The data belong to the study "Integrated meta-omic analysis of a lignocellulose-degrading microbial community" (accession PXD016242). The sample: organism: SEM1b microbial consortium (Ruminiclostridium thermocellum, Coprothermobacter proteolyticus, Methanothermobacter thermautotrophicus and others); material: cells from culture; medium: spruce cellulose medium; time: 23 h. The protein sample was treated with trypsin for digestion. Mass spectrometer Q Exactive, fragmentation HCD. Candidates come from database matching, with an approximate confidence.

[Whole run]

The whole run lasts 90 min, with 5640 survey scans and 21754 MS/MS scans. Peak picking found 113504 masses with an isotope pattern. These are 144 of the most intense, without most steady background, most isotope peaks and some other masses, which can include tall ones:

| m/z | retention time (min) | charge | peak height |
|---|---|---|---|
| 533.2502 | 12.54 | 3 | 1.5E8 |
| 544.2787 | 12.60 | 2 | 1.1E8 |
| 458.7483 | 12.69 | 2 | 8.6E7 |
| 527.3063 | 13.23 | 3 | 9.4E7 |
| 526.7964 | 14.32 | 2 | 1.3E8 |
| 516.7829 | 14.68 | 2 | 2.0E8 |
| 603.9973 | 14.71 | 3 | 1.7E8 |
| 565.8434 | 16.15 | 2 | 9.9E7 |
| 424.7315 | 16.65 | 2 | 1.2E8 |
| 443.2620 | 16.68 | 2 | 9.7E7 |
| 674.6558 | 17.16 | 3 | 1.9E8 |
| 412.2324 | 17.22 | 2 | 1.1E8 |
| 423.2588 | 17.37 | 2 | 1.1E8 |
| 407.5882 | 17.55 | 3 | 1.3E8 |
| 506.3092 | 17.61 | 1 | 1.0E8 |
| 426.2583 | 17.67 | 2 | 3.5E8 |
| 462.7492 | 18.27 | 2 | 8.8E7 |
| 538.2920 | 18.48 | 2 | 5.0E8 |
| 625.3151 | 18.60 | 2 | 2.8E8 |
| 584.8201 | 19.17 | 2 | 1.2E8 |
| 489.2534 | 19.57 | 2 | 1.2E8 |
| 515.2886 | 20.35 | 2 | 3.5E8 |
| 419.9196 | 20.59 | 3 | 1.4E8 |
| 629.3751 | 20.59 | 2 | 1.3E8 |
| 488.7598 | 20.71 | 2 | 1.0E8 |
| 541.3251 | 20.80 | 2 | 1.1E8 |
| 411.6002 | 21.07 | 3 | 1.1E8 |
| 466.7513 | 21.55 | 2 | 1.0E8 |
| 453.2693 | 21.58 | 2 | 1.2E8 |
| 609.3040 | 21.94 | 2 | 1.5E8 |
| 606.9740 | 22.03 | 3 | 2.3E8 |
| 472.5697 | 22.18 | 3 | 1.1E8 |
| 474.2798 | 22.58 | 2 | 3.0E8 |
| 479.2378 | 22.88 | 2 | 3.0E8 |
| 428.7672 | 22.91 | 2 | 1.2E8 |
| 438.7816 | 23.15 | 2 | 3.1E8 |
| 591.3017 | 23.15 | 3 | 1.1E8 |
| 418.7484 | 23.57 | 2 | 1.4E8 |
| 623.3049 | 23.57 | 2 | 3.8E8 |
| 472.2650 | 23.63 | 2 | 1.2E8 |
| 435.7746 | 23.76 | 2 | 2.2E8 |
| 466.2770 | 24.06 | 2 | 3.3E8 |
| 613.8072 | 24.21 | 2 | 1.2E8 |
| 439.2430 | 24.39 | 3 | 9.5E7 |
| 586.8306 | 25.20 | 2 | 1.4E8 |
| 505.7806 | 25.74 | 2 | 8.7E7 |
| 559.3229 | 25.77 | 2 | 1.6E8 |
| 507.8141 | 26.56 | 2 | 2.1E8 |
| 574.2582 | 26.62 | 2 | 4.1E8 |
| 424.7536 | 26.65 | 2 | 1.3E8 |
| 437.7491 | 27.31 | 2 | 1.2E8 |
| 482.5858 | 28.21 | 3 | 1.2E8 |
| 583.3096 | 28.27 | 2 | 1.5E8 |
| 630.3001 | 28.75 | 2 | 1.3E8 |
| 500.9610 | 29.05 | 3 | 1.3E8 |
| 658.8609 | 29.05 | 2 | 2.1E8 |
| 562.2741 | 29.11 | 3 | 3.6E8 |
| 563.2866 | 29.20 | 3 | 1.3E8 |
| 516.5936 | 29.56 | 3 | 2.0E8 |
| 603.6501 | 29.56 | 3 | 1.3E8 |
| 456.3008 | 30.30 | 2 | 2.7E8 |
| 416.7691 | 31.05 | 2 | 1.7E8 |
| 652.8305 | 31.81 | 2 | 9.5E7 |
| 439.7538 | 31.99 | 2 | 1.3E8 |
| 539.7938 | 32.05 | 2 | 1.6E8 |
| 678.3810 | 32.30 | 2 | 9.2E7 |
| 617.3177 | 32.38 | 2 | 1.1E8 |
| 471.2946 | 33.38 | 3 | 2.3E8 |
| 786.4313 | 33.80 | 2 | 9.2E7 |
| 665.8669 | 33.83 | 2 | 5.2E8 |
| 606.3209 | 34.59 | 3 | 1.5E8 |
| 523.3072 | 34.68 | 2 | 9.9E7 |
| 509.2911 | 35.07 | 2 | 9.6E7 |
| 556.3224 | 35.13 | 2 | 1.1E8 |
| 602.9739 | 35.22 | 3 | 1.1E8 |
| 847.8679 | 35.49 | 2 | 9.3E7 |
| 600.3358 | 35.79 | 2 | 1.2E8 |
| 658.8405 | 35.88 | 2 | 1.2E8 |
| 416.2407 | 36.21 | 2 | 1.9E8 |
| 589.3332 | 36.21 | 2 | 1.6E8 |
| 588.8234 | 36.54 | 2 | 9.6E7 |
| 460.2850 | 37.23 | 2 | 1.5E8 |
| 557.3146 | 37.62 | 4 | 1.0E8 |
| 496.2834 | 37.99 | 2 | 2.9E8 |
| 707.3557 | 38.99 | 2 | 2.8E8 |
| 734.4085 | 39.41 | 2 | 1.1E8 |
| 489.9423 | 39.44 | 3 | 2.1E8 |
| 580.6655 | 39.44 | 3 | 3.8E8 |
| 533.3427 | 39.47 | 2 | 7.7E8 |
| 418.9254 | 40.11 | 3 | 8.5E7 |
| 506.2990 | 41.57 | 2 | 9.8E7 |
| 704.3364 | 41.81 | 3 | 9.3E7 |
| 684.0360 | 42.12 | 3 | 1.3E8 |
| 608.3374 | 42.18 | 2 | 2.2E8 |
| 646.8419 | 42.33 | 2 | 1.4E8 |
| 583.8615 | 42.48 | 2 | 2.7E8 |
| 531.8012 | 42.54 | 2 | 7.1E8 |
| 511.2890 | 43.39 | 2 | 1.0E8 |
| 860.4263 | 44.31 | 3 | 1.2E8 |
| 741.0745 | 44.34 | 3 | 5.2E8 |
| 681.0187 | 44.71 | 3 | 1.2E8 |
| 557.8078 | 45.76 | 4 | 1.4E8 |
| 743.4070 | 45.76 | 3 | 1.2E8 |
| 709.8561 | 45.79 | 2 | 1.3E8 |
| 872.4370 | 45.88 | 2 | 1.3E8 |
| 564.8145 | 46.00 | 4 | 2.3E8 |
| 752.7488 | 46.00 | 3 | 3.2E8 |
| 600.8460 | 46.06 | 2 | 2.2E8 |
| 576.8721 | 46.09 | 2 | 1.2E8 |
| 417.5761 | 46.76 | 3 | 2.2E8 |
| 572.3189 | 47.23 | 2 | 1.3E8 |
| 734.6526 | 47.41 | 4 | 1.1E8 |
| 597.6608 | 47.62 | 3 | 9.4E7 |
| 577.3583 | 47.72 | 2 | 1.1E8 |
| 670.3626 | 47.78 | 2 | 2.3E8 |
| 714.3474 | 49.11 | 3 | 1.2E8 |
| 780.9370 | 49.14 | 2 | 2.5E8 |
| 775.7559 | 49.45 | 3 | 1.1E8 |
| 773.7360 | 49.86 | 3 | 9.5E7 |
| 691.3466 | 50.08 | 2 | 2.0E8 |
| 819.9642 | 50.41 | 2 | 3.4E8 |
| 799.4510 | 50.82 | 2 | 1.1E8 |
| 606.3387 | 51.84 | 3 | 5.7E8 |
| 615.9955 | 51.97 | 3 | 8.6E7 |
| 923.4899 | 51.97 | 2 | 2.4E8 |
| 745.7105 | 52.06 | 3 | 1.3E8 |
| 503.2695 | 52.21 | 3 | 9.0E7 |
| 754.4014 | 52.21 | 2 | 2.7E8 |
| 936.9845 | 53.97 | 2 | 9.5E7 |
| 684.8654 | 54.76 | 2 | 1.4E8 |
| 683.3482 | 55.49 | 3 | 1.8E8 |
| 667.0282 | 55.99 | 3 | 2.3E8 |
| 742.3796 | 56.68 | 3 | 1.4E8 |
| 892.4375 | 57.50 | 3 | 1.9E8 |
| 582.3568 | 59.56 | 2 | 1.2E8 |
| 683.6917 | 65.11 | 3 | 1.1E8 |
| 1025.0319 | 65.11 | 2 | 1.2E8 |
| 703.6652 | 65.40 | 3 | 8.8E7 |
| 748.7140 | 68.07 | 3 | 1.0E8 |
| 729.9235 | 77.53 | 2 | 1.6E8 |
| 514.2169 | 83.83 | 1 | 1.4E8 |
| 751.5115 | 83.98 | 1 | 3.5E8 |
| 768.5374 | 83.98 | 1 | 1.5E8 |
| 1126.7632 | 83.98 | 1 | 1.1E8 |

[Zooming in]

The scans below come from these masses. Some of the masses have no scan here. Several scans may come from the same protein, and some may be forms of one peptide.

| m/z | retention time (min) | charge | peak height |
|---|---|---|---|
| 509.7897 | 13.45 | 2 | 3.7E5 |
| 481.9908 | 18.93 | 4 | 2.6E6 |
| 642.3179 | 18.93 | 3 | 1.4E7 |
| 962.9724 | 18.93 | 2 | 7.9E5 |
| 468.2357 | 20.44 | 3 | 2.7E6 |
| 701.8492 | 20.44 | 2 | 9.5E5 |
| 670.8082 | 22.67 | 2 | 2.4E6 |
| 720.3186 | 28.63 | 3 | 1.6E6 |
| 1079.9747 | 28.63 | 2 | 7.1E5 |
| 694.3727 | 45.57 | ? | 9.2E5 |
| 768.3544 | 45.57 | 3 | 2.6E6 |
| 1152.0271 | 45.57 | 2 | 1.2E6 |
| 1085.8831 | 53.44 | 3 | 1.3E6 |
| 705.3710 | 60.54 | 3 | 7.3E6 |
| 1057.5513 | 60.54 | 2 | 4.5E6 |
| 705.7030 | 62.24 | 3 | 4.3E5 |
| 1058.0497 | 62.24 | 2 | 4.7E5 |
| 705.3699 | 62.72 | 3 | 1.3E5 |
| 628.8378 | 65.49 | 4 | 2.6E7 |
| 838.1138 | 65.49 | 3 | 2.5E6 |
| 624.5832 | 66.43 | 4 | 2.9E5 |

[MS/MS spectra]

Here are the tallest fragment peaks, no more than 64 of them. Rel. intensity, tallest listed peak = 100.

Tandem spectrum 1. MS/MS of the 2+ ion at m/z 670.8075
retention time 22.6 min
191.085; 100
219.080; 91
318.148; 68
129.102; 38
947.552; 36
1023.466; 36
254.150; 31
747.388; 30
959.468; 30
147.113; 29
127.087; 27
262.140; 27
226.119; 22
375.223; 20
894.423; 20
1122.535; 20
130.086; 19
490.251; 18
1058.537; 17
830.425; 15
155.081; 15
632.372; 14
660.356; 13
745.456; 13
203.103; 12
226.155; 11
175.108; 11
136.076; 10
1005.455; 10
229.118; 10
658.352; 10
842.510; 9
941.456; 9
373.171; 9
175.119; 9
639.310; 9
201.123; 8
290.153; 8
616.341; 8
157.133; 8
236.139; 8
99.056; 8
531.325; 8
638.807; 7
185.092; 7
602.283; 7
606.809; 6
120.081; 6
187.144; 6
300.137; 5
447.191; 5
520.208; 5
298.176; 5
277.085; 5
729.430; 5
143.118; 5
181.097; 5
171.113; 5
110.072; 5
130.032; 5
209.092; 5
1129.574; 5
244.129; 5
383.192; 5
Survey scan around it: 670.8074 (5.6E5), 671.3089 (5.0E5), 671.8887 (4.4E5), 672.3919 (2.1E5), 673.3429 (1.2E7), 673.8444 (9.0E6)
Call: M[+15.9949]AVEM[+15.9949]SGLDLDK
Confidence: 99%
Source protein: 3-oxoacyl-[acyl-carrier-protein] synthase 2 (Cthe_0932, A3DDY7, Acetivibrio thermocellus)
Interpreted peaks:
191.085; 100 a2+
219.080; 91 b2+
318.148; 68 b3+
129.102; 38 y1-H2O+
947.552; 36 ?
1023.466; 36 y9+
254.150; 31 b3-CH4SO+
747.388; 30 y7+
959.468; 30 y9-CH4SO+
147.113; 29 y1+
127.087; 27 ?
262.140; 27 y2+
226.119; 22 ?
375.223; 20 y3+
894.423; 20 y8+
1122.535; 20 y10+
130.086; 19 y1-NH3+
490.251; 18 y4+
1058.537; 17 y10-CH4SO+
830.425; 15 y8-CH4SO+
155.081; 15 b2-CH4SO+
632.372; 14 ?
660.356; 13 y6+
745.456; 13 ?
203.103; 12 ?
226.155; 11 ?
175.108; 11 ?
136.076; 10 ?
1005.455; 10 y9-H2O+
229.118; 10 VE internal
658.352; 10 ?
842.510; 9 ?
941.456; 9 ?
373.171; 9 SGLD internal
175.119; 9 ?
639.310; 9 p-CH4SO++ 13C
201.123; 8 VE-CO internal
290.153; 8 a3+
616.341; 8 ?
157.133; 8 ?
236.139; 8 ?
99.056; 8 ?
531.325; 8 ?
638.807; 7 p-CH4SO++
185.092; 7 ?
602.283; 7 ?
606.809; 6 ?
120.081; 6 ?
187.144; 6 ?
300.137; 5 b3-H2O+
447.191; 5 b4+
520.208; 5 ?
298.176; 5 ?
277.085; 5 EM[+15.9949] internal
729.430; 5 ?
143.118; 5 AV-CO internal
181.097; 5 ?
171.113; 5 AV internal
110.072; 5 ?
130.032; 5 ?
209.092; 5 ?
1129.574; 5 y11-CH4SO+
244.129; 5 y2-H2O+
383.192; 5 b4-CH4SO+

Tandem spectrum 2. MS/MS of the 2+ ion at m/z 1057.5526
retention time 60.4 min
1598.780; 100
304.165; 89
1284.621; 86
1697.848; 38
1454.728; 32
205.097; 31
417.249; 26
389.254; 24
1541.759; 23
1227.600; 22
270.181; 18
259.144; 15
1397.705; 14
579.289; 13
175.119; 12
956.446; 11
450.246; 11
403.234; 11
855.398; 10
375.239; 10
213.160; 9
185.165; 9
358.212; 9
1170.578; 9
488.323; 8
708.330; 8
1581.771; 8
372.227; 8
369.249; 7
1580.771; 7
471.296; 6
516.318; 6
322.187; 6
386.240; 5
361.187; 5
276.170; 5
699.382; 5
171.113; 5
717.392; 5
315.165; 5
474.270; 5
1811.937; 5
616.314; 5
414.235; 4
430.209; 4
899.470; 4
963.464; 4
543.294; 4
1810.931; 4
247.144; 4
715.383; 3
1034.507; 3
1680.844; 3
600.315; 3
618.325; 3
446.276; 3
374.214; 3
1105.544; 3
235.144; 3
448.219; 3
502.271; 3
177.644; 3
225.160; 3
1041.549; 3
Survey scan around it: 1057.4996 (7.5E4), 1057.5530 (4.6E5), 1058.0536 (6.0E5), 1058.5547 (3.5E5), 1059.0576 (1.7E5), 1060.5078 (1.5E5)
Call: FGVIVGSGIGGITTFEEQFR
Confidence: 99%
Source protein: 3-oxoacyl-[acyl-carrier-protein] synthase 2 (Cthe_0932, A3DDY7, Acetivibrio thermocellus)
Interpreted peaks:
1598.780; 100 y15+
304.165; 89 b3+
1284.621; 86 y11+
1697.848; 38 y16+
1454.728; 32 y13+
205.097; 31 b2+
417.249; 26 b4+
389.254; 24 a4+
1541.759; 23 y14+
1227.600; 22 y10+
270.181; 18 GVI internal
259.144; 15 ?
1397.705; 14 y12+
579.289; 13 y4+
175.119; 12 y1+
956.446; 11 y7+
450.246; 11 y3+
403.234; 11 ?
855.398; 10 y6+
375.239; 10 ?
213.160; 9 VI internal
185.165; 9 VI-CO internal
358.212; 9 ?
1170.578; 9 y9+
488.323; 8 a5+
708.330; 8 y5+
1581.771; 8 y15-H2O+ 13C
372.227; 8 ?
369.249; 7 GVIV internal
1580.771; 7 y15-H2O+
471.296; 6 ?
516.318; 6 b5+
322.187; 6 y2+
386.240; 5 ?
361.187; 5 ?
276.170; 5 a3+
699.382; 5 b8-H2O+
171.113; 5 GI internal
717.392; 5 b8+
315.165; 5 GSGI internal
474.270; 5 ?
1811.937; 5 y17+ 13C
616.314; 5 ?
414.235; 4 ?
430.209; 4 ?
899.470; 4 ?
963.464; 4 ?
543.294; 4 ?
1810.931; 4 y17+
247.144; 4 ?
715.383; 3 ?
1034.507; 3 ?
1680.844; 3 ?
600.315; 3 ?
618.325; 3 ?
446.276; 3 ?
374.214; 3 ?
1105.544; 3 ?
235.144; 3 ?
448.219; 3 ?
502.271; 3 ?
177.644; 3 ?
225.160; 3 ?
1041.549; 3 ?

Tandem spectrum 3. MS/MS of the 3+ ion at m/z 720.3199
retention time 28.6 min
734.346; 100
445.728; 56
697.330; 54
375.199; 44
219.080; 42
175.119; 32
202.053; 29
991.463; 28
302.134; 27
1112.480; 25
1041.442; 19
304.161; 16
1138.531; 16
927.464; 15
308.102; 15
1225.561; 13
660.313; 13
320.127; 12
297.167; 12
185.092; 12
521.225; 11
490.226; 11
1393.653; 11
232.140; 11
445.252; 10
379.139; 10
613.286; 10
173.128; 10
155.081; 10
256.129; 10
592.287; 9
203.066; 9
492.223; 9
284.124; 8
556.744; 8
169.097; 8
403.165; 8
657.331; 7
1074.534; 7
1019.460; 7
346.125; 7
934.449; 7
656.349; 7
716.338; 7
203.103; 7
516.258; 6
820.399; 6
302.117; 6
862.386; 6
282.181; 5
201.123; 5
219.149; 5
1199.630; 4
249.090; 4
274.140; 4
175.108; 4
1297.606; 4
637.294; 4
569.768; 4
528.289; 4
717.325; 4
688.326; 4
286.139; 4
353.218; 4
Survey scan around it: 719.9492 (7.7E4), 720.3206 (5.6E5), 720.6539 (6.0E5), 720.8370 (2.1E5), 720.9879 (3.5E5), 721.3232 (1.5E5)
Call: AM[+15.9949]TTTEDPALAC[+47.9847]RPFDAER
Confidence: 90%
Source protein: 3-oxoacyl-[acyl-carrier-protein] synthase 2 (Cthe_0932, A3DDY7, Acetivibrio thermocellus)
Interpreted peaks:
734.346; 100 y6+
445.728; 56 y7++
697.330; 54 y12++
375.199; 44 y3+
219.080; 42 b2+
175.119; 32 y1+
202.053; 29 ?
991.463; 28 ?
302.134; 27 ?
1112.480; 25 y9+
1041.442; 19 y8+
304.161; 16 y2+
1138.531; 16 ?
927.464; 15 ?
308.102; 15 C[+47.9847]R internal
1225.561; 13 y10+
660.313; 13 PALAC[+47.9847]R internal
320.127; 12 b3+
297.167; 12 ?
185.092; 12 TT-H2O internal
521.225; 11 y8++
490.226; 11 y4+
1393.653; 11 y12+
232.140; 11 ?
445.252; 10 ?
379.139; 10 AC[+47.9847]R internal
613.286; 10 y10++
173.128; 10 ?
155.081; 10 b2-CH4SO+
256.129; 10 b3-CH4SO+
592.287; 9 ?
203.066; 9 ?
492.223; 9 LAC[+47.9847]R internal
284.124; 8 DPA internal
556.744; 8 y9++
169.097; 8 PA internal
403.165; 8 b4-H2O+
657.331; 7 ?
1074.534; 7 ?
1019.460; 7 ?
346.125; 7 TED internal
934.449; 7 ?
656.349; 7 ?
716.338; 7 y6-H2O+
203.103; 7 TT internal
516.258; 6 RPFD internal
820.399; 6 ?
302.117; 6 b3-H2O+
862.386; 6 ?
282.181; 5 PAL internal
201.123; 5 ?
219.149; 5 ?
1199.630; 4 ?
249.090; 4 M[+15.9949]T internal
274.140; 4 ?
175.108; 4 TT-CO internal
1297.606; 4 ?
637.294; 4 y5+
569.768; 4 ?
528.289; 4 ?
717.325; 4 y6-NH3+
688.326; 4 y12-H2O++
286.139; 4 ?
353.218; 4 PALA internal

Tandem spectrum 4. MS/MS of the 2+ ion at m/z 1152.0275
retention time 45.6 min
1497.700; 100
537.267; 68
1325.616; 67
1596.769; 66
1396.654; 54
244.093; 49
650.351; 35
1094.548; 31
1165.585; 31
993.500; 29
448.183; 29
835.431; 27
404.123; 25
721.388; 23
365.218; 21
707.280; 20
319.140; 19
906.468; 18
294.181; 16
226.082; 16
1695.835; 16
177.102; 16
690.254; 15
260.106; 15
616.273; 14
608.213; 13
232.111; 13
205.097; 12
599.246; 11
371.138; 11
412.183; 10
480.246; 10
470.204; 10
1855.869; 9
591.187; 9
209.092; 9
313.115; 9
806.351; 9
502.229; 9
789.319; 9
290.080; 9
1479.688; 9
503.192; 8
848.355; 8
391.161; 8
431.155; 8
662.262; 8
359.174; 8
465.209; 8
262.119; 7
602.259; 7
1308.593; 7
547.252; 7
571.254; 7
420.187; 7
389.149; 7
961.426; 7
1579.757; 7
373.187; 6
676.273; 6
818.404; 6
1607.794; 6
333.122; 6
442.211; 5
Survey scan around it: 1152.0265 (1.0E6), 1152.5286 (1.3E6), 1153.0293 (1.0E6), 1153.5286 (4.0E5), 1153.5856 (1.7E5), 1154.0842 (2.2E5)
Call: GFNEC[+57.0215]VVTAC[+57.0215]ATSANAIGDAFK
Confidence: 99%
Source protein: 3-oxoacyl-[acyl-carrier-protein] synthase 2 (Cthe_0932, A3DDY7, Acetivibrio thermocellus)
Interpreted peaks:
1497.700; 100 y15+
537.267; 68 y5+
1325.616; 67 y13+
1596.769; 66 y16+
1396.654; 54 y14+
244.093; 49 NE internal
650.351; 35 y6+
1094.548; 31 y11+
1165.585; 31 y12+
993.500; 29 y10+
448.183; 29 b4+
835.431; 27 y8+
404.123; 25 NEC[+57.0215] internal
721.388; 23 y7+
365.218; 21 y3+
707.280; 20 b6+
319.140; 19 b3+
906.468; 18 y9+
294.181; 16 y2+
226.082; 16 NE-H2O internal
1695.835; 16 y17+
177.102; 16 a2+
690.254; 15 b6-NH3+
260.106; 15 C[+57.0215]V internal
616.273; 14 ?
608.213; 13 b5+
232.111; 13 C[+57.0215]V-CO internal
205.097; 12 b2+
599.246; 11 ?
371.138; 11 EC[+57.0215]V-H2O internal
412.183; 10 ?
480.246; 10 y4+
470.204; 10 ?
1855.869; 9 y18+
591.187; 9 b5-NH3+
209.092; 9 ?
313.115; 9 ?
806.351; 9 b7+
502.229; 9 ?
789.319; 9 b7-NH3+
290.080; 9 EC[+57.0215] internal
1479.688; 9 y15-H2O+
503.192; 8 NEC[+57.0215]V internal
848.355; 8 ?
391.161; 8 FNE internal
431.155; 8 b4-NH3+
662.262; 8 ?
359.174; 8 C[+57.0215]VV internal
465.209; 8 ?
262.119; 7 FN internal
602.259; 7 ?
1308.593; 7 y13-NH3+
547.252; 7 ?
571.254; 7 ?
420.187; 7 a4+
389.149; 7 EC[+57.0215]V internal
961.426; 7 ?
1579.757; 7 ?
373.187; 6 ?
676.273; 6 ?
818.404; 6 y8-NH3+
1607.794; 6 ?
333.122; 6 TAC[+57.0215] internal
442.211; 5 ?

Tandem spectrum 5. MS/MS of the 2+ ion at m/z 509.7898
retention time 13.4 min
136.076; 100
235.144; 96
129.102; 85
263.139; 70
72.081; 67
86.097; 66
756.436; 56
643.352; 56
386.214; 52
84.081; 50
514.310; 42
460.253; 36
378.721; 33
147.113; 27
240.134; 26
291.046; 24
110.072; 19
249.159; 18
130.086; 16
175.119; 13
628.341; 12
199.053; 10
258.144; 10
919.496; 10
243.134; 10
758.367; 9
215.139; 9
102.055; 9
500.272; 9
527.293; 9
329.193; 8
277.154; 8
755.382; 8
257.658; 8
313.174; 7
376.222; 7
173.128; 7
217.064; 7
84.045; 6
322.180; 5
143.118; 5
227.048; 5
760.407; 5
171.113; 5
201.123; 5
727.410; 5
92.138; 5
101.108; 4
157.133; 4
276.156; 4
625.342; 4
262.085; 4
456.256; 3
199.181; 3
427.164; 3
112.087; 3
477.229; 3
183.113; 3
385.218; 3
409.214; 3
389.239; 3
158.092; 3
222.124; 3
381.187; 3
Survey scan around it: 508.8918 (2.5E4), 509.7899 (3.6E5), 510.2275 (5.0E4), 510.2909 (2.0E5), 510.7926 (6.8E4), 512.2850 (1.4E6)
Call: VYIEKGPGR
Confidence: 99%
Source protein: 3-oxoacyl-[acyl-carrier-protein] synthase 2 (Cthe_0932, A3DDY7, Acetivibrio thermocellus)
Interpreted peaks:
136.076; 100 immonium Y
235.144; 96 a2+
129.102; 85 ?
263.139; 70 b2+
72.081; 67 immonium V
86.097; 66 immonium L/I
756.436; 56 y7+
643.352; 56 y6+
386.214; 52 y4+
84.081; 50 immonium K-NH3
514.310; 42 y5+
460.253; 36 y8++
378.721; 33 y7++
147.113; 27 ?
240.134; 26 EK-H2O internal
291.046; 24 ?
110.072; 19 ?
249.159; 18 YI-CO internal
130.086; 16 ?
175.119; 13 y1+
628.341; 12 ?
199.053; 10 ?
258.144; 10 EK internal
919.496; 10 y8+
243.134; 10 IE internal
758.367; 9 ?
215.139; 9 IE-CO internal
102.055; 9 immonium E
500.272; 9 ?
527.293; 9 ?
329.193; 8 y3+
277.154; 8 YI internal
755.382; 8 ?
257.658; 8 y5++
313.174; 7 y6-H2O++
376.222; 7 b3+
173.128; 7 ?
217.064; 7 ?
84.045; 6 immonium E-H2O
322.180; 5 y6++
143.118; 5 ?
227.048; 5 ?
760.407; 5 ?
171.113; 5 ?
201.123; 5 ?
727.410; 5 ?
92.138; 5 ?
101.108; 4 immonium K
157.133; 4 ?
276.156; 4 ?
625.342; 4 y6-H2O+
262.085; 4 ?
456.256; 3 ?
199.181; 3 ?
427.164; 3 ?
112.087; 3 immonium R-NH3
477.229; 3 ?
183.113; 3 ?
385.218; 3 b7-H2O++
409.214; 3 ?
389.239; 3 ?
158.092; 3 y1-NH3+
222.124; 3 ?
381.187; 3 ?

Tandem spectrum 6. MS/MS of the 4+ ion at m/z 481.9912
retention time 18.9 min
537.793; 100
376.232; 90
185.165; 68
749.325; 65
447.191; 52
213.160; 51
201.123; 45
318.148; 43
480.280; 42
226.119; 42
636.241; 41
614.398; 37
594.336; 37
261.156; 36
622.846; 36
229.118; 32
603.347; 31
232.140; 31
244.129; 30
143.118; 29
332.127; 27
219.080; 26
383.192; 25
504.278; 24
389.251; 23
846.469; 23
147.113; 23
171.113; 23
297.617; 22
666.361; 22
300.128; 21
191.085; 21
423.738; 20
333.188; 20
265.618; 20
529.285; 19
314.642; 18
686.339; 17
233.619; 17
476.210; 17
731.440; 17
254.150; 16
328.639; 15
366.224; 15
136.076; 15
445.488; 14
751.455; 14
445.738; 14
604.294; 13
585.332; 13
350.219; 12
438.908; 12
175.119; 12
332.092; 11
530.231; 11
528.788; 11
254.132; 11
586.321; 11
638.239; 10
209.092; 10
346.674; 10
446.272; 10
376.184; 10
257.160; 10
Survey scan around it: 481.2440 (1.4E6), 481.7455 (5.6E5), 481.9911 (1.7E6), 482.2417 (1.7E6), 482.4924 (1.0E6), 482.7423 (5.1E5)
Compared with scan 1, the neutral mass is about 584.34 Da heavier. The peaks in common include that scan's b2+, b3+, b4+ and y1+. Shifted by that mass: that scan's y2+ to 846.47 (y7+ here).
Call: M[+15.9949]AVEM[+15.9949]SGLDLDKVDKNK
Confidence: 99%
Source protein: 3-oxoacyl-[acyl-carrier-protein] synthase 2 (Cthe_0932, A3DDY7, Acetivibrio thermocellus)
Interpreted peaks:
537.793; 100 y9++
376.232; 90 ?
185.165; 68 ?
749.325; 65 ?
447.191; 52 b4+
213.160; 51 ?
201.123; 45 VE-CO internal
318.148; 43 b3+
480.280; 42 y8++
226.119; 42 ?
636.241; 41 ?
614.398; 37 ?
594.336; 37 y10++
261.156; 36 y2+
622.846; 36 y11++
229.118; 32 VE internal
603.347; 31 y5+
232.140; 31 ?
244.129; 30 y2-NH3+
143.118; 29 AV-CO internal
332.127; 27 ?
219.080; 26 b2+
383.192; 25 b4-CH4SO+
504.278; 24 y4+
389.251; 23 y3+
846.469; 23 y7+
147.113; 23 y1+
171.113; 23 AV internal
297.617; 22 ?
666.361; 22 y12++
300.128; 21 ?
191.085; 21 a2+
423.738; 20 y7++
333.188; 20 ?
265.618; 20 ?
529.285; 19 y9-NH3++
314.642; 18 ?
686.339; 17 ?
233.619; 17 ?
476.210; 17 ?
731.440; 17 y6+
254.150; 16 b3-CH4SO+
328.639; 15 ?
366.224; 15 y6++
136.076; 15 ?
445.488; 14 ?
751.455; 14 ?
445.738; 14 ?
604.294; 13 ?
585.332; 13 y5-H2O+
350.219; 12 ?
438.908; 12 ?
175.119; 12 ?
332.092; 11 ?
530.231; 11 b5-CH4SO+
528.788; 11 y9-H2O++
254.132; 11 ?
586.321; 11 y5-NH3+
638.239; 10 ?
209.092; 10 ?
346.674; 10 ?
446.272; 10 ?
376.184; 10 ?
257.160; 10 ?

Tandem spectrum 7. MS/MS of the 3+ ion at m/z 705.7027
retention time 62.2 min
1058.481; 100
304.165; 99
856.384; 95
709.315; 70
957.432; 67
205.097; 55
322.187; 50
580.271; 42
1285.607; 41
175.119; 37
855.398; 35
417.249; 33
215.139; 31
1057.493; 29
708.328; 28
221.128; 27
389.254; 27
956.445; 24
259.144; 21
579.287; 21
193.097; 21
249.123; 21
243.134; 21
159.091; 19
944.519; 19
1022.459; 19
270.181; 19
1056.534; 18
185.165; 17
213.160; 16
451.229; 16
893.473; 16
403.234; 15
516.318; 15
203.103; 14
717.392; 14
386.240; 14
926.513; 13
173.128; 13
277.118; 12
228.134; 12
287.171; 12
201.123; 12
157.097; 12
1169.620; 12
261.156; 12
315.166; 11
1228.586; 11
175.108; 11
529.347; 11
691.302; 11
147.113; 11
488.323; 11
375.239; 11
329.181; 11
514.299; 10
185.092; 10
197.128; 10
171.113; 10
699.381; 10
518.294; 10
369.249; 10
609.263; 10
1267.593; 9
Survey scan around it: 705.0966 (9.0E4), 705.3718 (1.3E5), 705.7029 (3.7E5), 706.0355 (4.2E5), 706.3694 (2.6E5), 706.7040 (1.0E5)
Against scan 2, the neutral mass is about 1.00 Da heavier. The peaks in common include that scan's b2+, b3+, b4+, b5+, b8+, y1+ and y2+. Shifted by that mass: scan 2's y4+ to 580.27, y5+ to 709.32, y6+ to 856.38, y7+ to 957.43, y10+ to 1228.59.
Call: FGVIVGSGIGGITTFEEQ[+0.9840]FR
Confidence: 99%
Source protein: 3-oxoacyl-[acyl-carrier-protein] synthase 2 (Cthe_0932, A3DDY7, Acetivibrio thermocellus)
Interpreted peaks:
1058.481; 100 y8+
304.165; 99 b3+
856.384; 95 y6+
709.315; 70 y5+
957.432; 67 y7+
205.097; 55 b2+
322.187; 50 y2+
580.271; 42 y4+
1285.607; 41 y11+
175.119; 37 y1+
855.398; 35 ?
417.249; 33 b4+
215.139; 31 IT internal
1057.493; 29 ?
708.328; 28 ?
221.128; 27 TF-CO internal
389.254; 27 a4+
956.445; 24 ?
259.144; 21 ?
579.287; 21 ?
193.097; 21 ?
249.123; 21 TF internal
243.134; 21 ?
159.091; 19 ?
944.519; 19 b11+
1022.459; 19 ?
270.181; 19 GVI internal
1056.534; 18 ?
185.165; 17 VI-CO internal
213.160; 16 VI internal
451.229; 16 y3+
893.473; 16 ?
403.234; 15 ?
516.318; 15 b5+
203.103; 14 TT internal
717.392; 14 b8+
386.240; 14 ?
926.513; 13 b11-H2O+
173.128; 13 ?
277.118; 12 FE internal
228.134; 12 GIG internal
287.171; 12 ?
201.123; 12 ?
157.097; 12 GV internal
1169.620; 12 ?
261.156; 12 ?
315.166; 11 GSGI internal
1228.586; 11 y10+
175.108; 11 TT-CO internal
529.347; 11 ?
691.302; 11 y5-H2O+
147.113; 11 ?
488.323; 11 a5+
375.239; 11 ?
329.181; 11 GGIT internal
514.299; 10 ?
185.092; 10 TT-H2O internal
197.128; 10 IT-H2O internal
171.113; 10 GI internal
699.381; 10 b8-H2O+
518.294; 10 ?
369.249; 10 GVIV internal
609.263; 10 ?
1267.593; 9 y11-H2O+

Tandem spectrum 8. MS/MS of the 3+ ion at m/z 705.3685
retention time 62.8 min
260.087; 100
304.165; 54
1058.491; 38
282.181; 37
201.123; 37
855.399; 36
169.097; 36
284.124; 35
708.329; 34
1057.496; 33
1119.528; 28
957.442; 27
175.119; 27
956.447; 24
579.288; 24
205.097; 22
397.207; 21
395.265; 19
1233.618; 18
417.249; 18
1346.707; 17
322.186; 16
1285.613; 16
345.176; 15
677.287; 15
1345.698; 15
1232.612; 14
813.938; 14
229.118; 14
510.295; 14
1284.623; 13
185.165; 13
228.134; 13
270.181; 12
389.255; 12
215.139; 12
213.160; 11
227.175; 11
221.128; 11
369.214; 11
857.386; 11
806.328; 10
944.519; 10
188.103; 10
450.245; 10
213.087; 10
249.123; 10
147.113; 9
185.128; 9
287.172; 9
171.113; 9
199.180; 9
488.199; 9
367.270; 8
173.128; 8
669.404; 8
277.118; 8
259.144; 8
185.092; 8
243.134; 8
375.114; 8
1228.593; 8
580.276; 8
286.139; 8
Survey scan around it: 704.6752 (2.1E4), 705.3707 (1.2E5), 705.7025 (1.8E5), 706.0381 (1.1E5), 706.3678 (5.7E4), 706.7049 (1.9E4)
Same neutral mass as scan 2, at another charge, but 2 min later. Recurring here: that scan's y1+, y2+, y3+, y4+, y5+, y6+, y7+ and y11+.
Call: FGVIVGSGIGGITTFEEQFR
Confidence: 99%
Source protein: 3-oxoacyl-[acyl-carrier-protein] synthase 2 (Cthe_0932, A3DDY7, Acetivibrio thermocellus)
Interpreted peaks:
260.087; 100 ?
304.165; 54 b3+
1058.491; 38 y8+ 13C
282.181; 37 ?
201.123; 37 ?
855.399; 36 y6+
169.097; 36 ?
284.124; 35 ?
708.329; 34 y5+
1057.496; 33 y8+
1119.528; 28 ?
957.442; 27 y7+ 13C
175.119; 27 y1+
956.447; 24 y7+
579.288; 24 y4+
205.097; 22 b2+
397.207; 21 ?
395.265; 19 ?
1233.618; 18 ?
417.249; 18 b4+
1346.707; 17 ?
322.186; 16 y2+
1285.613; 16 ?
345.176; 15 ?
677.287; 15 ?
1345.698; 15 ?
1232.612; 14 ?
813.938; 14 ?
229.118; 14 ?
510.295; 14 ?
1284.623; 13 y11+
185.165; 13 ?
228.134; 13 GIG internal
270.181; 12 GVI internal
389.255; 12 a4+
215.139; 12 ?
213.160; 11 ?
227.175; 11 ?
221.128; 11 ?
369.214; 11 ?
857.386; 11 ?
806.328; 10 ?
944.519; 10 b11+
188.103; 10 ?
450.245; 10 y3+
213.087; 10 ?
249.123; 10 ?
147.113; 9 ?
185.128; 9 ?
287.172; 9 ?
171.113; 9 ?
199.180; 9 ?
488.199; 9 ?
367.270; 8 ?
173.128; 8 ?
669.404; 8 ?
277.118; 8 ?
259.144; 8 ?
185.092; 8 ?
243.134; 8 ?
375.114; 8 ?
1228.593; 8 ?
580.276; 8 ?
286.139; 8 ?

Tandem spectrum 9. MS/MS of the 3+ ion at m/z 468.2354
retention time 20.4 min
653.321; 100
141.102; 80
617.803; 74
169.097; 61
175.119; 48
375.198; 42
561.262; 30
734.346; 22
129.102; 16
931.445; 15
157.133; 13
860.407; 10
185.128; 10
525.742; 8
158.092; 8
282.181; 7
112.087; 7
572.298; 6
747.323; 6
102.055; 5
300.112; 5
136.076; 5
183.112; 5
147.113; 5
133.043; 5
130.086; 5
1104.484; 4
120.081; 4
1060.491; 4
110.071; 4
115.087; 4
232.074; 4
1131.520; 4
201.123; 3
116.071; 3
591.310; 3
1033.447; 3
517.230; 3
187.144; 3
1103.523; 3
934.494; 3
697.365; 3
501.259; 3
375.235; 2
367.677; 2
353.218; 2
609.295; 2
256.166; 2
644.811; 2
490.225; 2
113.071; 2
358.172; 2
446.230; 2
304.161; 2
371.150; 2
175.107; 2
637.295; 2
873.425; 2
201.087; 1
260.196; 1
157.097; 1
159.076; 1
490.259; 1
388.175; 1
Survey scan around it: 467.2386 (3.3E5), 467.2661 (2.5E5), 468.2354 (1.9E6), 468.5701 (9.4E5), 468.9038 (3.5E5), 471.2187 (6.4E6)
Against scan 3, the neutral mass is about 756.25 Da lighter. Recurring here: scan 3's y1+, y2+, y3+, y4+, y5+ and y6+.
Call: PALAC[+57.0215]RPFDAER
Confidence: 99%
Source protein: 3-oxoacyl-[acyl-carrier-protein] synthase 2 (Cthe_0932, A3DDY7, Acetivibrio thermocellus)
Interpreted peaks:
653.321; 100 y11++
141.102; 80 a2+
617.803; 74 y10++
169.097; 61 b2+
175.119; 48 y1+
375.198; 42 y3+
561.262; 30 y9++
734.346; 22 y6+
129.102; 16 ?
931.445; 15 ?
157.133; 13 AL-CO internal
860.407; 10 ?
185.128; 10 AL internal
525.742; 8 y8++
158.092; 8 y1-NH3+
282.181; 7 b3+
112.087; 7 immonium R-NH3
572.298; 6 ?
747.323; 6 ?
102.055; 5 immonium E
300.112; 5 ?
136.076; 5 ?
183.112; 5 ?
147.113; 5 ?
133.043; 5 immonium C(cam)
130.086; 5 ?
1104.484; 4 y9-NH3+
120.081; 4 immonium F
1060.491; 4 ?
110.071; 4 ?
115.087; 4 ?
232.074; 4 AC[+57.0215] internal
1131.520; 4 ?
201.123; 3 ?
116.071; 3 ?
591.310; 3 ?
1033.447; 3 y8-NH3+
517.230; 3 y8-NH3++
187.144; 3 ?
1103.523; 3 ?
934.494; 3 ?
697.365; 3 ?
501.259; 3 LAC[+57.0215]R internal
375.235; 2 ?
367.677; 2 y6++
353.218; 2 b4+
609.295; 2 y10-NH3++
256.166; 2 ALA internal
644.811; 2 y11-NH3++
490.225; 2 y4+
113.071; 2 ?
358.172; 2 y3-NH3+
446.230; 2 ?
304.161; 2 y2+
371.150; 2 ?
175.107; 2 ?
637.295; 2 y5+
873.425; 2 y7-NH3+
201.087; 1 AE internal
260.196; 1 ?
157.097; 1 ?
159.076; 1 ?
490.259; 1 ?
388.175; 1 AC[+57.0215]R internal

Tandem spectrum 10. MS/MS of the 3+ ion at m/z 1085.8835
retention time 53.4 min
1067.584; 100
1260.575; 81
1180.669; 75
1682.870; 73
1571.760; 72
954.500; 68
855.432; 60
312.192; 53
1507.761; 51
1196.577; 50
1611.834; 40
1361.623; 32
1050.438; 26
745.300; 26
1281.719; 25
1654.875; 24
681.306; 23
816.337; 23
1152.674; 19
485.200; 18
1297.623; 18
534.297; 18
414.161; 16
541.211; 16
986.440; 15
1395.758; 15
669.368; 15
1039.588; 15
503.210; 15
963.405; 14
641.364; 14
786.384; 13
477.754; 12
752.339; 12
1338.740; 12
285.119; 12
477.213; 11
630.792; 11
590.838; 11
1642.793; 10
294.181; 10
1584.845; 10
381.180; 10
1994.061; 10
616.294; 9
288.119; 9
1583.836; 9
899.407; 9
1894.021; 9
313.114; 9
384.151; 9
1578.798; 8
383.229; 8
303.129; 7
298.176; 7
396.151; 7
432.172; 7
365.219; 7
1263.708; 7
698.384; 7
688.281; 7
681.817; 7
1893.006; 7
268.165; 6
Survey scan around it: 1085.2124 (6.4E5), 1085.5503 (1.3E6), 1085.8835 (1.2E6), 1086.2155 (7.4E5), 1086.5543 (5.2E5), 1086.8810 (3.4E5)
Call: VIQRGDADVIITGGSEAPITPLSFAGFC[+57.0215]SM[+15.9949]K as its M+2 isotope
Confidence: 99%
Source protein: 3-oxoacyl-[acyl-carrier-protein] synthase 2 (Cthe_0932, A3DDY7, Acetivibrio thermocellus)
Interpreted peaks:
1067.584; 100 b10+
1260.575; 81 y11+
1180.669; 75 b11+
1682.870; 73 b17+
1571.760; 72 y14+
954.500; 68 b9+
855.432; 60 b8+
312.192; 53 PIT internal
1507.761; 51 y14-CH4SO+
1196.577; 50 y11-CH4SO+
1611.834; 40 b16+
1361.623; 32 y12+
1050.438; 26 y9+
745.300; 26 y6+
1281.719; 25 b12+
1654.875; 24 a17+
681.306; 23 y6-CH4SO+
816.337; 23 y7+
1152.674; 19 a11+
485.200; 18 ?
1297.623; 18 y12-CH4SO+
534.297; 18 b10++
414.161; 16 ?
541.211; 16 y4+
986.440; 15 y9-CH4SO+
1395.758; 15 b14+
669.368; 15 b6+
1039.588; 15 a10+
503.210; 15 ?
963.405; 14 y8+
641.364; 14 b12++
786.384; 13 y14++
477.754; 12 b9++
752.339; 12 y7-CH4SO+
1338.740; 12 b13+
285.119; 12 ?
477.213; 11 y4-CH4SO+
630.792; 11 y11++
590.838; 11 b11++
1642.793; 10 y15+
294.181; 10 PIT-H2O internal
1584.845; 10 a16+ 13C
381.180; 10 y3+
1994.061; 10 b20+
616.294; 9 ?
288.119; 9 SEA internal
1583.836; 9 a16+
899.407; 9 y8-CH4SO+
1894.021; 9 b19+ 13C
313.114; 9 ?
384.151; 9 ?
1578.798; 8 y15-CH4SO+
383.229; 8 APIT internal
303.129; 7 TGGS internal
298.176; 7 PLS internal
396.151; 7 ?
432.172; 7 ?
365.219; 7 ?
1263.708; 7 b12-H2O+
698.384; 7 b14++
688.281; 7 y5+
681.817; 7 ?
1893.006; 7 b19+
268.165; 6 ?

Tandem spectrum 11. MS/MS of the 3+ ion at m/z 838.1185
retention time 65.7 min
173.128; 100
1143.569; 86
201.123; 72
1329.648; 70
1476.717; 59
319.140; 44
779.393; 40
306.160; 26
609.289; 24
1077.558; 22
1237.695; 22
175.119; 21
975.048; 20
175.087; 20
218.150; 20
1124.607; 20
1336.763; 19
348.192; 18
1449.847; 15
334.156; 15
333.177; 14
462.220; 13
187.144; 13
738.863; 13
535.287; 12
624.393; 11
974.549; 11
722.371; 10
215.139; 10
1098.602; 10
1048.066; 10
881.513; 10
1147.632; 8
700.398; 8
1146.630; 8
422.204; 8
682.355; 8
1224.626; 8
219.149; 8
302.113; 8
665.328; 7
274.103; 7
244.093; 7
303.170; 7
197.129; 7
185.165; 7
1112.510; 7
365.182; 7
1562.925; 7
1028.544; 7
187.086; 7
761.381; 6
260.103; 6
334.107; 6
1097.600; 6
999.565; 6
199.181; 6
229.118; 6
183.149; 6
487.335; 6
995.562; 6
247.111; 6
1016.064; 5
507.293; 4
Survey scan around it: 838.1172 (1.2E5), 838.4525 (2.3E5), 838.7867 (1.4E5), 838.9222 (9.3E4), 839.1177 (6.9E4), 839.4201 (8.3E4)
Call: NGFVM[+15.9949]GEGAAILVLEELEHALKR
Confidence: 99%
Source protein: 3-oxoacyl-[acyl-carrier-protein] synthase 2 (Cthe_0932, A3DDY7, Acetivibrio thermocellus)
Interpreted peaks:
173.128; 100 ?
1143.569; 86 ?
201.123; 72 ?
1329.648; 70 ?
1476.717; 59 ?
319.140; 44 b3+
779.393; 40 ?
306.160; 26 ?
609.289; 24 ?
1077.558; 22 ?
1237.695; 22 y10+
175.119; 21 y1+
975.048; 20 y18++ 13C
175.087; 20 ?
218.150; 20 ?
1124.607; 20 y9+
1336.763; 19 y11+
348.192; 18 ?
1449.847; 15 y12+
334.156; 15 ?
333.177; 14 ?
462.220; 13 ?
187.144; 13 ?
738.863; 13 ?
535.287; 12 ?
624.393; 11 y5+
974.549; 11 y18++
722.371; 10 ?
215.139; 10 ?
1098.602; 10 ?
1048.066; 10 y19++
881.513; 10 y16++
1147.632; 8 ?
700.398; 8 ?
1146.630; 8 ?
422.204; 8 ?
682.355; 8 ?
1224.626; 8 ?
219.149; 8 ?
302.113; 8 b3-NH3+
665.328; 7 ?
274.103; 7 ?
244.093; 7 ?
303.170; 7 ?
197.129; 7 ?
185.165; 7 ?
1112.510; 7 ?
365.182; 7 ?
1562.925; 7 y13+
1028.544; 7 ?
187.086; 7 ?
761.381; 6 ?
260.103; 6 ?
334.107; 6 ?
1097.600; 6 y20++
999.565; 6 ?
199.181; 6 ?
229.118; 6 ?
183.149; 6 ?
487.335; 6 y4+
995.562; 6 y8+
247.111; 6 ?
1016.064; 5 y19-CH4SO++
507.293; 4 ?

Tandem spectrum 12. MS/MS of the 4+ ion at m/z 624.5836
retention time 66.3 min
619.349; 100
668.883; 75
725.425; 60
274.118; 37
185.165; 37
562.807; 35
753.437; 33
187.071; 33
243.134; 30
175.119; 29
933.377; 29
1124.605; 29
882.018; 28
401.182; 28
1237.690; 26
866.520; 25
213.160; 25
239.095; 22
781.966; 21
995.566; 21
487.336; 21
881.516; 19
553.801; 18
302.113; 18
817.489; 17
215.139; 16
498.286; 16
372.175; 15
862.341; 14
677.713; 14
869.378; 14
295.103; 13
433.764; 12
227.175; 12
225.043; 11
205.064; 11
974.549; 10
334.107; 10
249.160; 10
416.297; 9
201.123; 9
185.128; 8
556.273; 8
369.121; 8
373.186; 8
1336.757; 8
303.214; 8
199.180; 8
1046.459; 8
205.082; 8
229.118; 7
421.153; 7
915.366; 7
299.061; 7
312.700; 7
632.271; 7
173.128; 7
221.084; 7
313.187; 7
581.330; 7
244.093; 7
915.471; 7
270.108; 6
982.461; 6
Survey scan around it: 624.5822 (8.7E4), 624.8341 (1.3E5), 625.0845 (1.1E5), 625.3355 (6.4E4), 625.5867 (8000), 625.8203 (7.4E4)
Compared with scan 11, the neutral mass is about 17.03 Da lighter. The peaks in common include that scan's y1+, y4+, y8+, y9+, y10+, y11+, y16++ and y18++. Moved by the same mass: scan 11's b3+ to 302.11.
Call: N[-17.0265]GFVM[+15.9949]GEGAAILVLEELEHALKR
Confidence: 70%
Source protein: 3-oxoacyl-[acyl-carrier-protein] synthase 2 (Cthe_0932, A3DDY7, Acetivibrio thermocellus), if the peptide is right
Interpreted peaks:
619.349; 100 y10++
668.883; 75 y11++
725.425; 60 y12++
274.118; 37 a3+
185.165; 37 LV-CO internal
562.807; 35 y9++
753.437; 33 y6+
187.071; 33 GE internal
243.134; 30 LE internal
175.119; 29 y1+
933.377; 29 b10+
1124.605; 29 y9+
882.018; 28 y16++ 13C
401.182; 28 b4+
1237.690; 26 y10+
866.520; 25 y7+
213.160; 25 LV internal
239.095; 22 ?
781.966; 21 y13++
995.566; 21 y8+
487.336; 21 y4+
881.516; 19 y16++
553.801; 18 y9-H2O++
302.113; 18 b3+
817.489; 17 y14++
215.139; 16 LE-CO internal
498.286; 16 y8++
372.175; 15 LEE internal
862.341; 14 b9+
677.713; 14 ?
869.378; 14 b10-CH4SO+
295.103; 13 ?
433.764; 12 y7++
227.175; 12 IL internal
225.043; 11 ?
205.064; 11 M[+15.9949]G internal
974.549; 10 y18++
334.107; 10 M[+15.9949]GE internal
249.160; 10 ?
416.297; 9 y3+
201.123; 9 ?
185.128; 8 AI internal
556.273; 8 ?
369.121; 8 ?
373.186; 8 a4+
1336.757; 8 y11+
303.214; 8 y2+
199.180; 8 IL-CO internal
1046.459; 8 b11+
205.082; 8 ?
229.118; 7 ?
421.153; 7 ?
915.366; 7 b10-H2O+
299.061; 7 ?
312.700; 7 y5++
632.271; 7 ?
173.128; 7 ?
221.084; 7 ?
313.187; 7 GAAI internal
581.330; 7 ?
244.093; 7 GEG internal
915.471; 7 ?
270.108; 6 ?
982.461; 6 b11-CH4SO+

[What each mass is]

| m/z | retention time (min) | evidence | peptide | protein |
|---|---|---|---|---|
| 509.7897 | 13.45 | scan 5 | VYIEKGPGR | 3-oxoacyl-[acyl-carrier-protein] synthase 2 (A3DDY7) |
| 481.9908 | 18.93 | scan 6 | M[+15.9949]AVEM[+15.9949]SGLDLDKVDKNK | 3-oxoacyl-[acyl-carrier-protein] synthase 2 (A3DDY7) |
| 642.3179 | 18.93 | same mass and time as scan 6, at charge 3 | M[+15.9949]AVEM[+15.9949]SGLDLDKVDKNK | 3-oxoacyl-[acyl-carrier-protein] synthase 2 (A3DDY7) |
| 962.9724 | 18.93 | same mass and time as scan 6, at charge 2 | M[+15.9949]AVEM[+15.9949]SGLDLDKVDKNK | 3-oxoacyl-[acyl-carrier-protein] synthase 2 (A3DDY7) |
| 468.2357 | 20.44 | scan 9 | PALAC[+57.0215]RPFDAER | 3-oxoacyl-[acyl-carrier-protein] synthase 2 (A3DDY7) |
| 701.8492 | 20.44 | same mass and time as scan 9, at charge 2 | PALAC[+57.0215]RPFDAER | 3-oxoacyl-[acyl-carrier-protein] synthase 2 (A3DDY7) |
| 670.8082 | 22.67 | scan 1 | M[+15.9949]AVEM[+15.9949]SGLDLDK | 3-oxoacyl-[acyl-carrier-protein] synthase 2 (A3DDY7) |
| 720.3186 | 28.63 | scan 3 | AM[+15.9949]TTTEDPALAC[+47.9847]RPFDAER | 3-oxoacyl-[acyl-carrier-protein] synthase 2 (A3DDY7) |
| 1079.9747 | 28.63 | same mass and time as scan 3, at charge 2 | AM[+15.9949]TTTEDPALAC[+47.9847]RPFDAER | 3-oxoacyl-[acyl-carrier-protein] synthase 2 (A3DDY7) |
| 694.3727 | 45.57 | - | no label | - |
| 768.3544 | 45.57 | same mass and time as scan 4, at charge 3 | GFNEC[+57.0215]VVTAC[+57.0215]ATSANAIGDAFK | 3-oxoacyl-[acyl-carrier-protein] synthase 2 (A3DDY7) |
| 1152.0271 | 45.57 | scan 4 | GFNEC[+57.0215]VVTAC[+57.0215]ATSANAIGDAFK | 3-oxoacyl-[acyl-carrier-protein] synthase 2 (A3DDY7) |
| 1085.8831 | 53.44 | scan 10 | VIQRGDADVIITGGSEAPITPLSFAGFC[+57.0215]SM[+15.9949]K as its M+2 isotope | 3-oxoacyl-[acyl-carrier-protein] synthase 2 (A3DDY7) |
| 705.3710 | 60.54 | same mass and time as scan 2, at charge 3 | FGVIVGSGIGGITTFEEQFR | 3-oxoacyl-[acyl-carrier-protein] synthase 2 (A3DDY7) |
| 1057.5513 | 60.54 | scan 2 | FGVIVGSGIGGITTFEEQFR | 3-oxoacyl-[acyl-carrier-protein] synthase 2 (A3DDY7) |
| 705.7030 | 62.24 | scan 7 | FGVIVGSGIGGITTFEEQ[+0.9840]FR | 3-oxoacyl-[acyl-carrier-protein] synthase 2 (A3DDY7) |
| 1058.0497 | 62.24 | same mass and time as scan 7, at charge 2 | FGVIVGSGIGGITTFEEQ[+0.9840]FR | 3-oxoacyl-[acyl-carrier-protein] synthase 2 (A3DDY7) |
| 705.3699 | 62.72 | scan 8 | FGVIVGSGIGGITTFEEQFR | 3-oxoacyl-[acyl-carrier-protein] synthase 2 (A3DDY7) |
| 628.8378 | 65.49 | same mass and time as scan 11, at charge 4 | NGFVM[+15.9949]GEGAAILVLEELEHALKR | 3-oxoacyl-[acyl-carrier-protein] synthase 2 (A3DDY7) |
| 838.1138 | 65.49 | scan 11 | NGFVM[+15.9949]GEGAAILVLEELEHALKR | 3-oxoacyl-[acyl-carrier-protein] synthase 2 (A3DDY7) |
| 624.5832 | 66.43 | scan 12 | N[-17.0265]GFVM[+15.9949]GEGAAILVLEELEHALKR (uncertain) | 3-oxoacyl-[acyl-carrier-protein] synthase 2 (A3DDY7), if the peptide is right |

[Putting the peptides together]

- Scans 1, 2, 3, 4, 5, 6, 7, 8, 9, 10 and 11: 9 peptides of 3-oxoacyl-[acyl-carrier-protein] synthase 2 (Cthe_0932, A3DDY7, Acetivibrio thermocellus). These scans cover residues 83-128 and 154-248 of its 411 residues. Scan 12 may belong here too.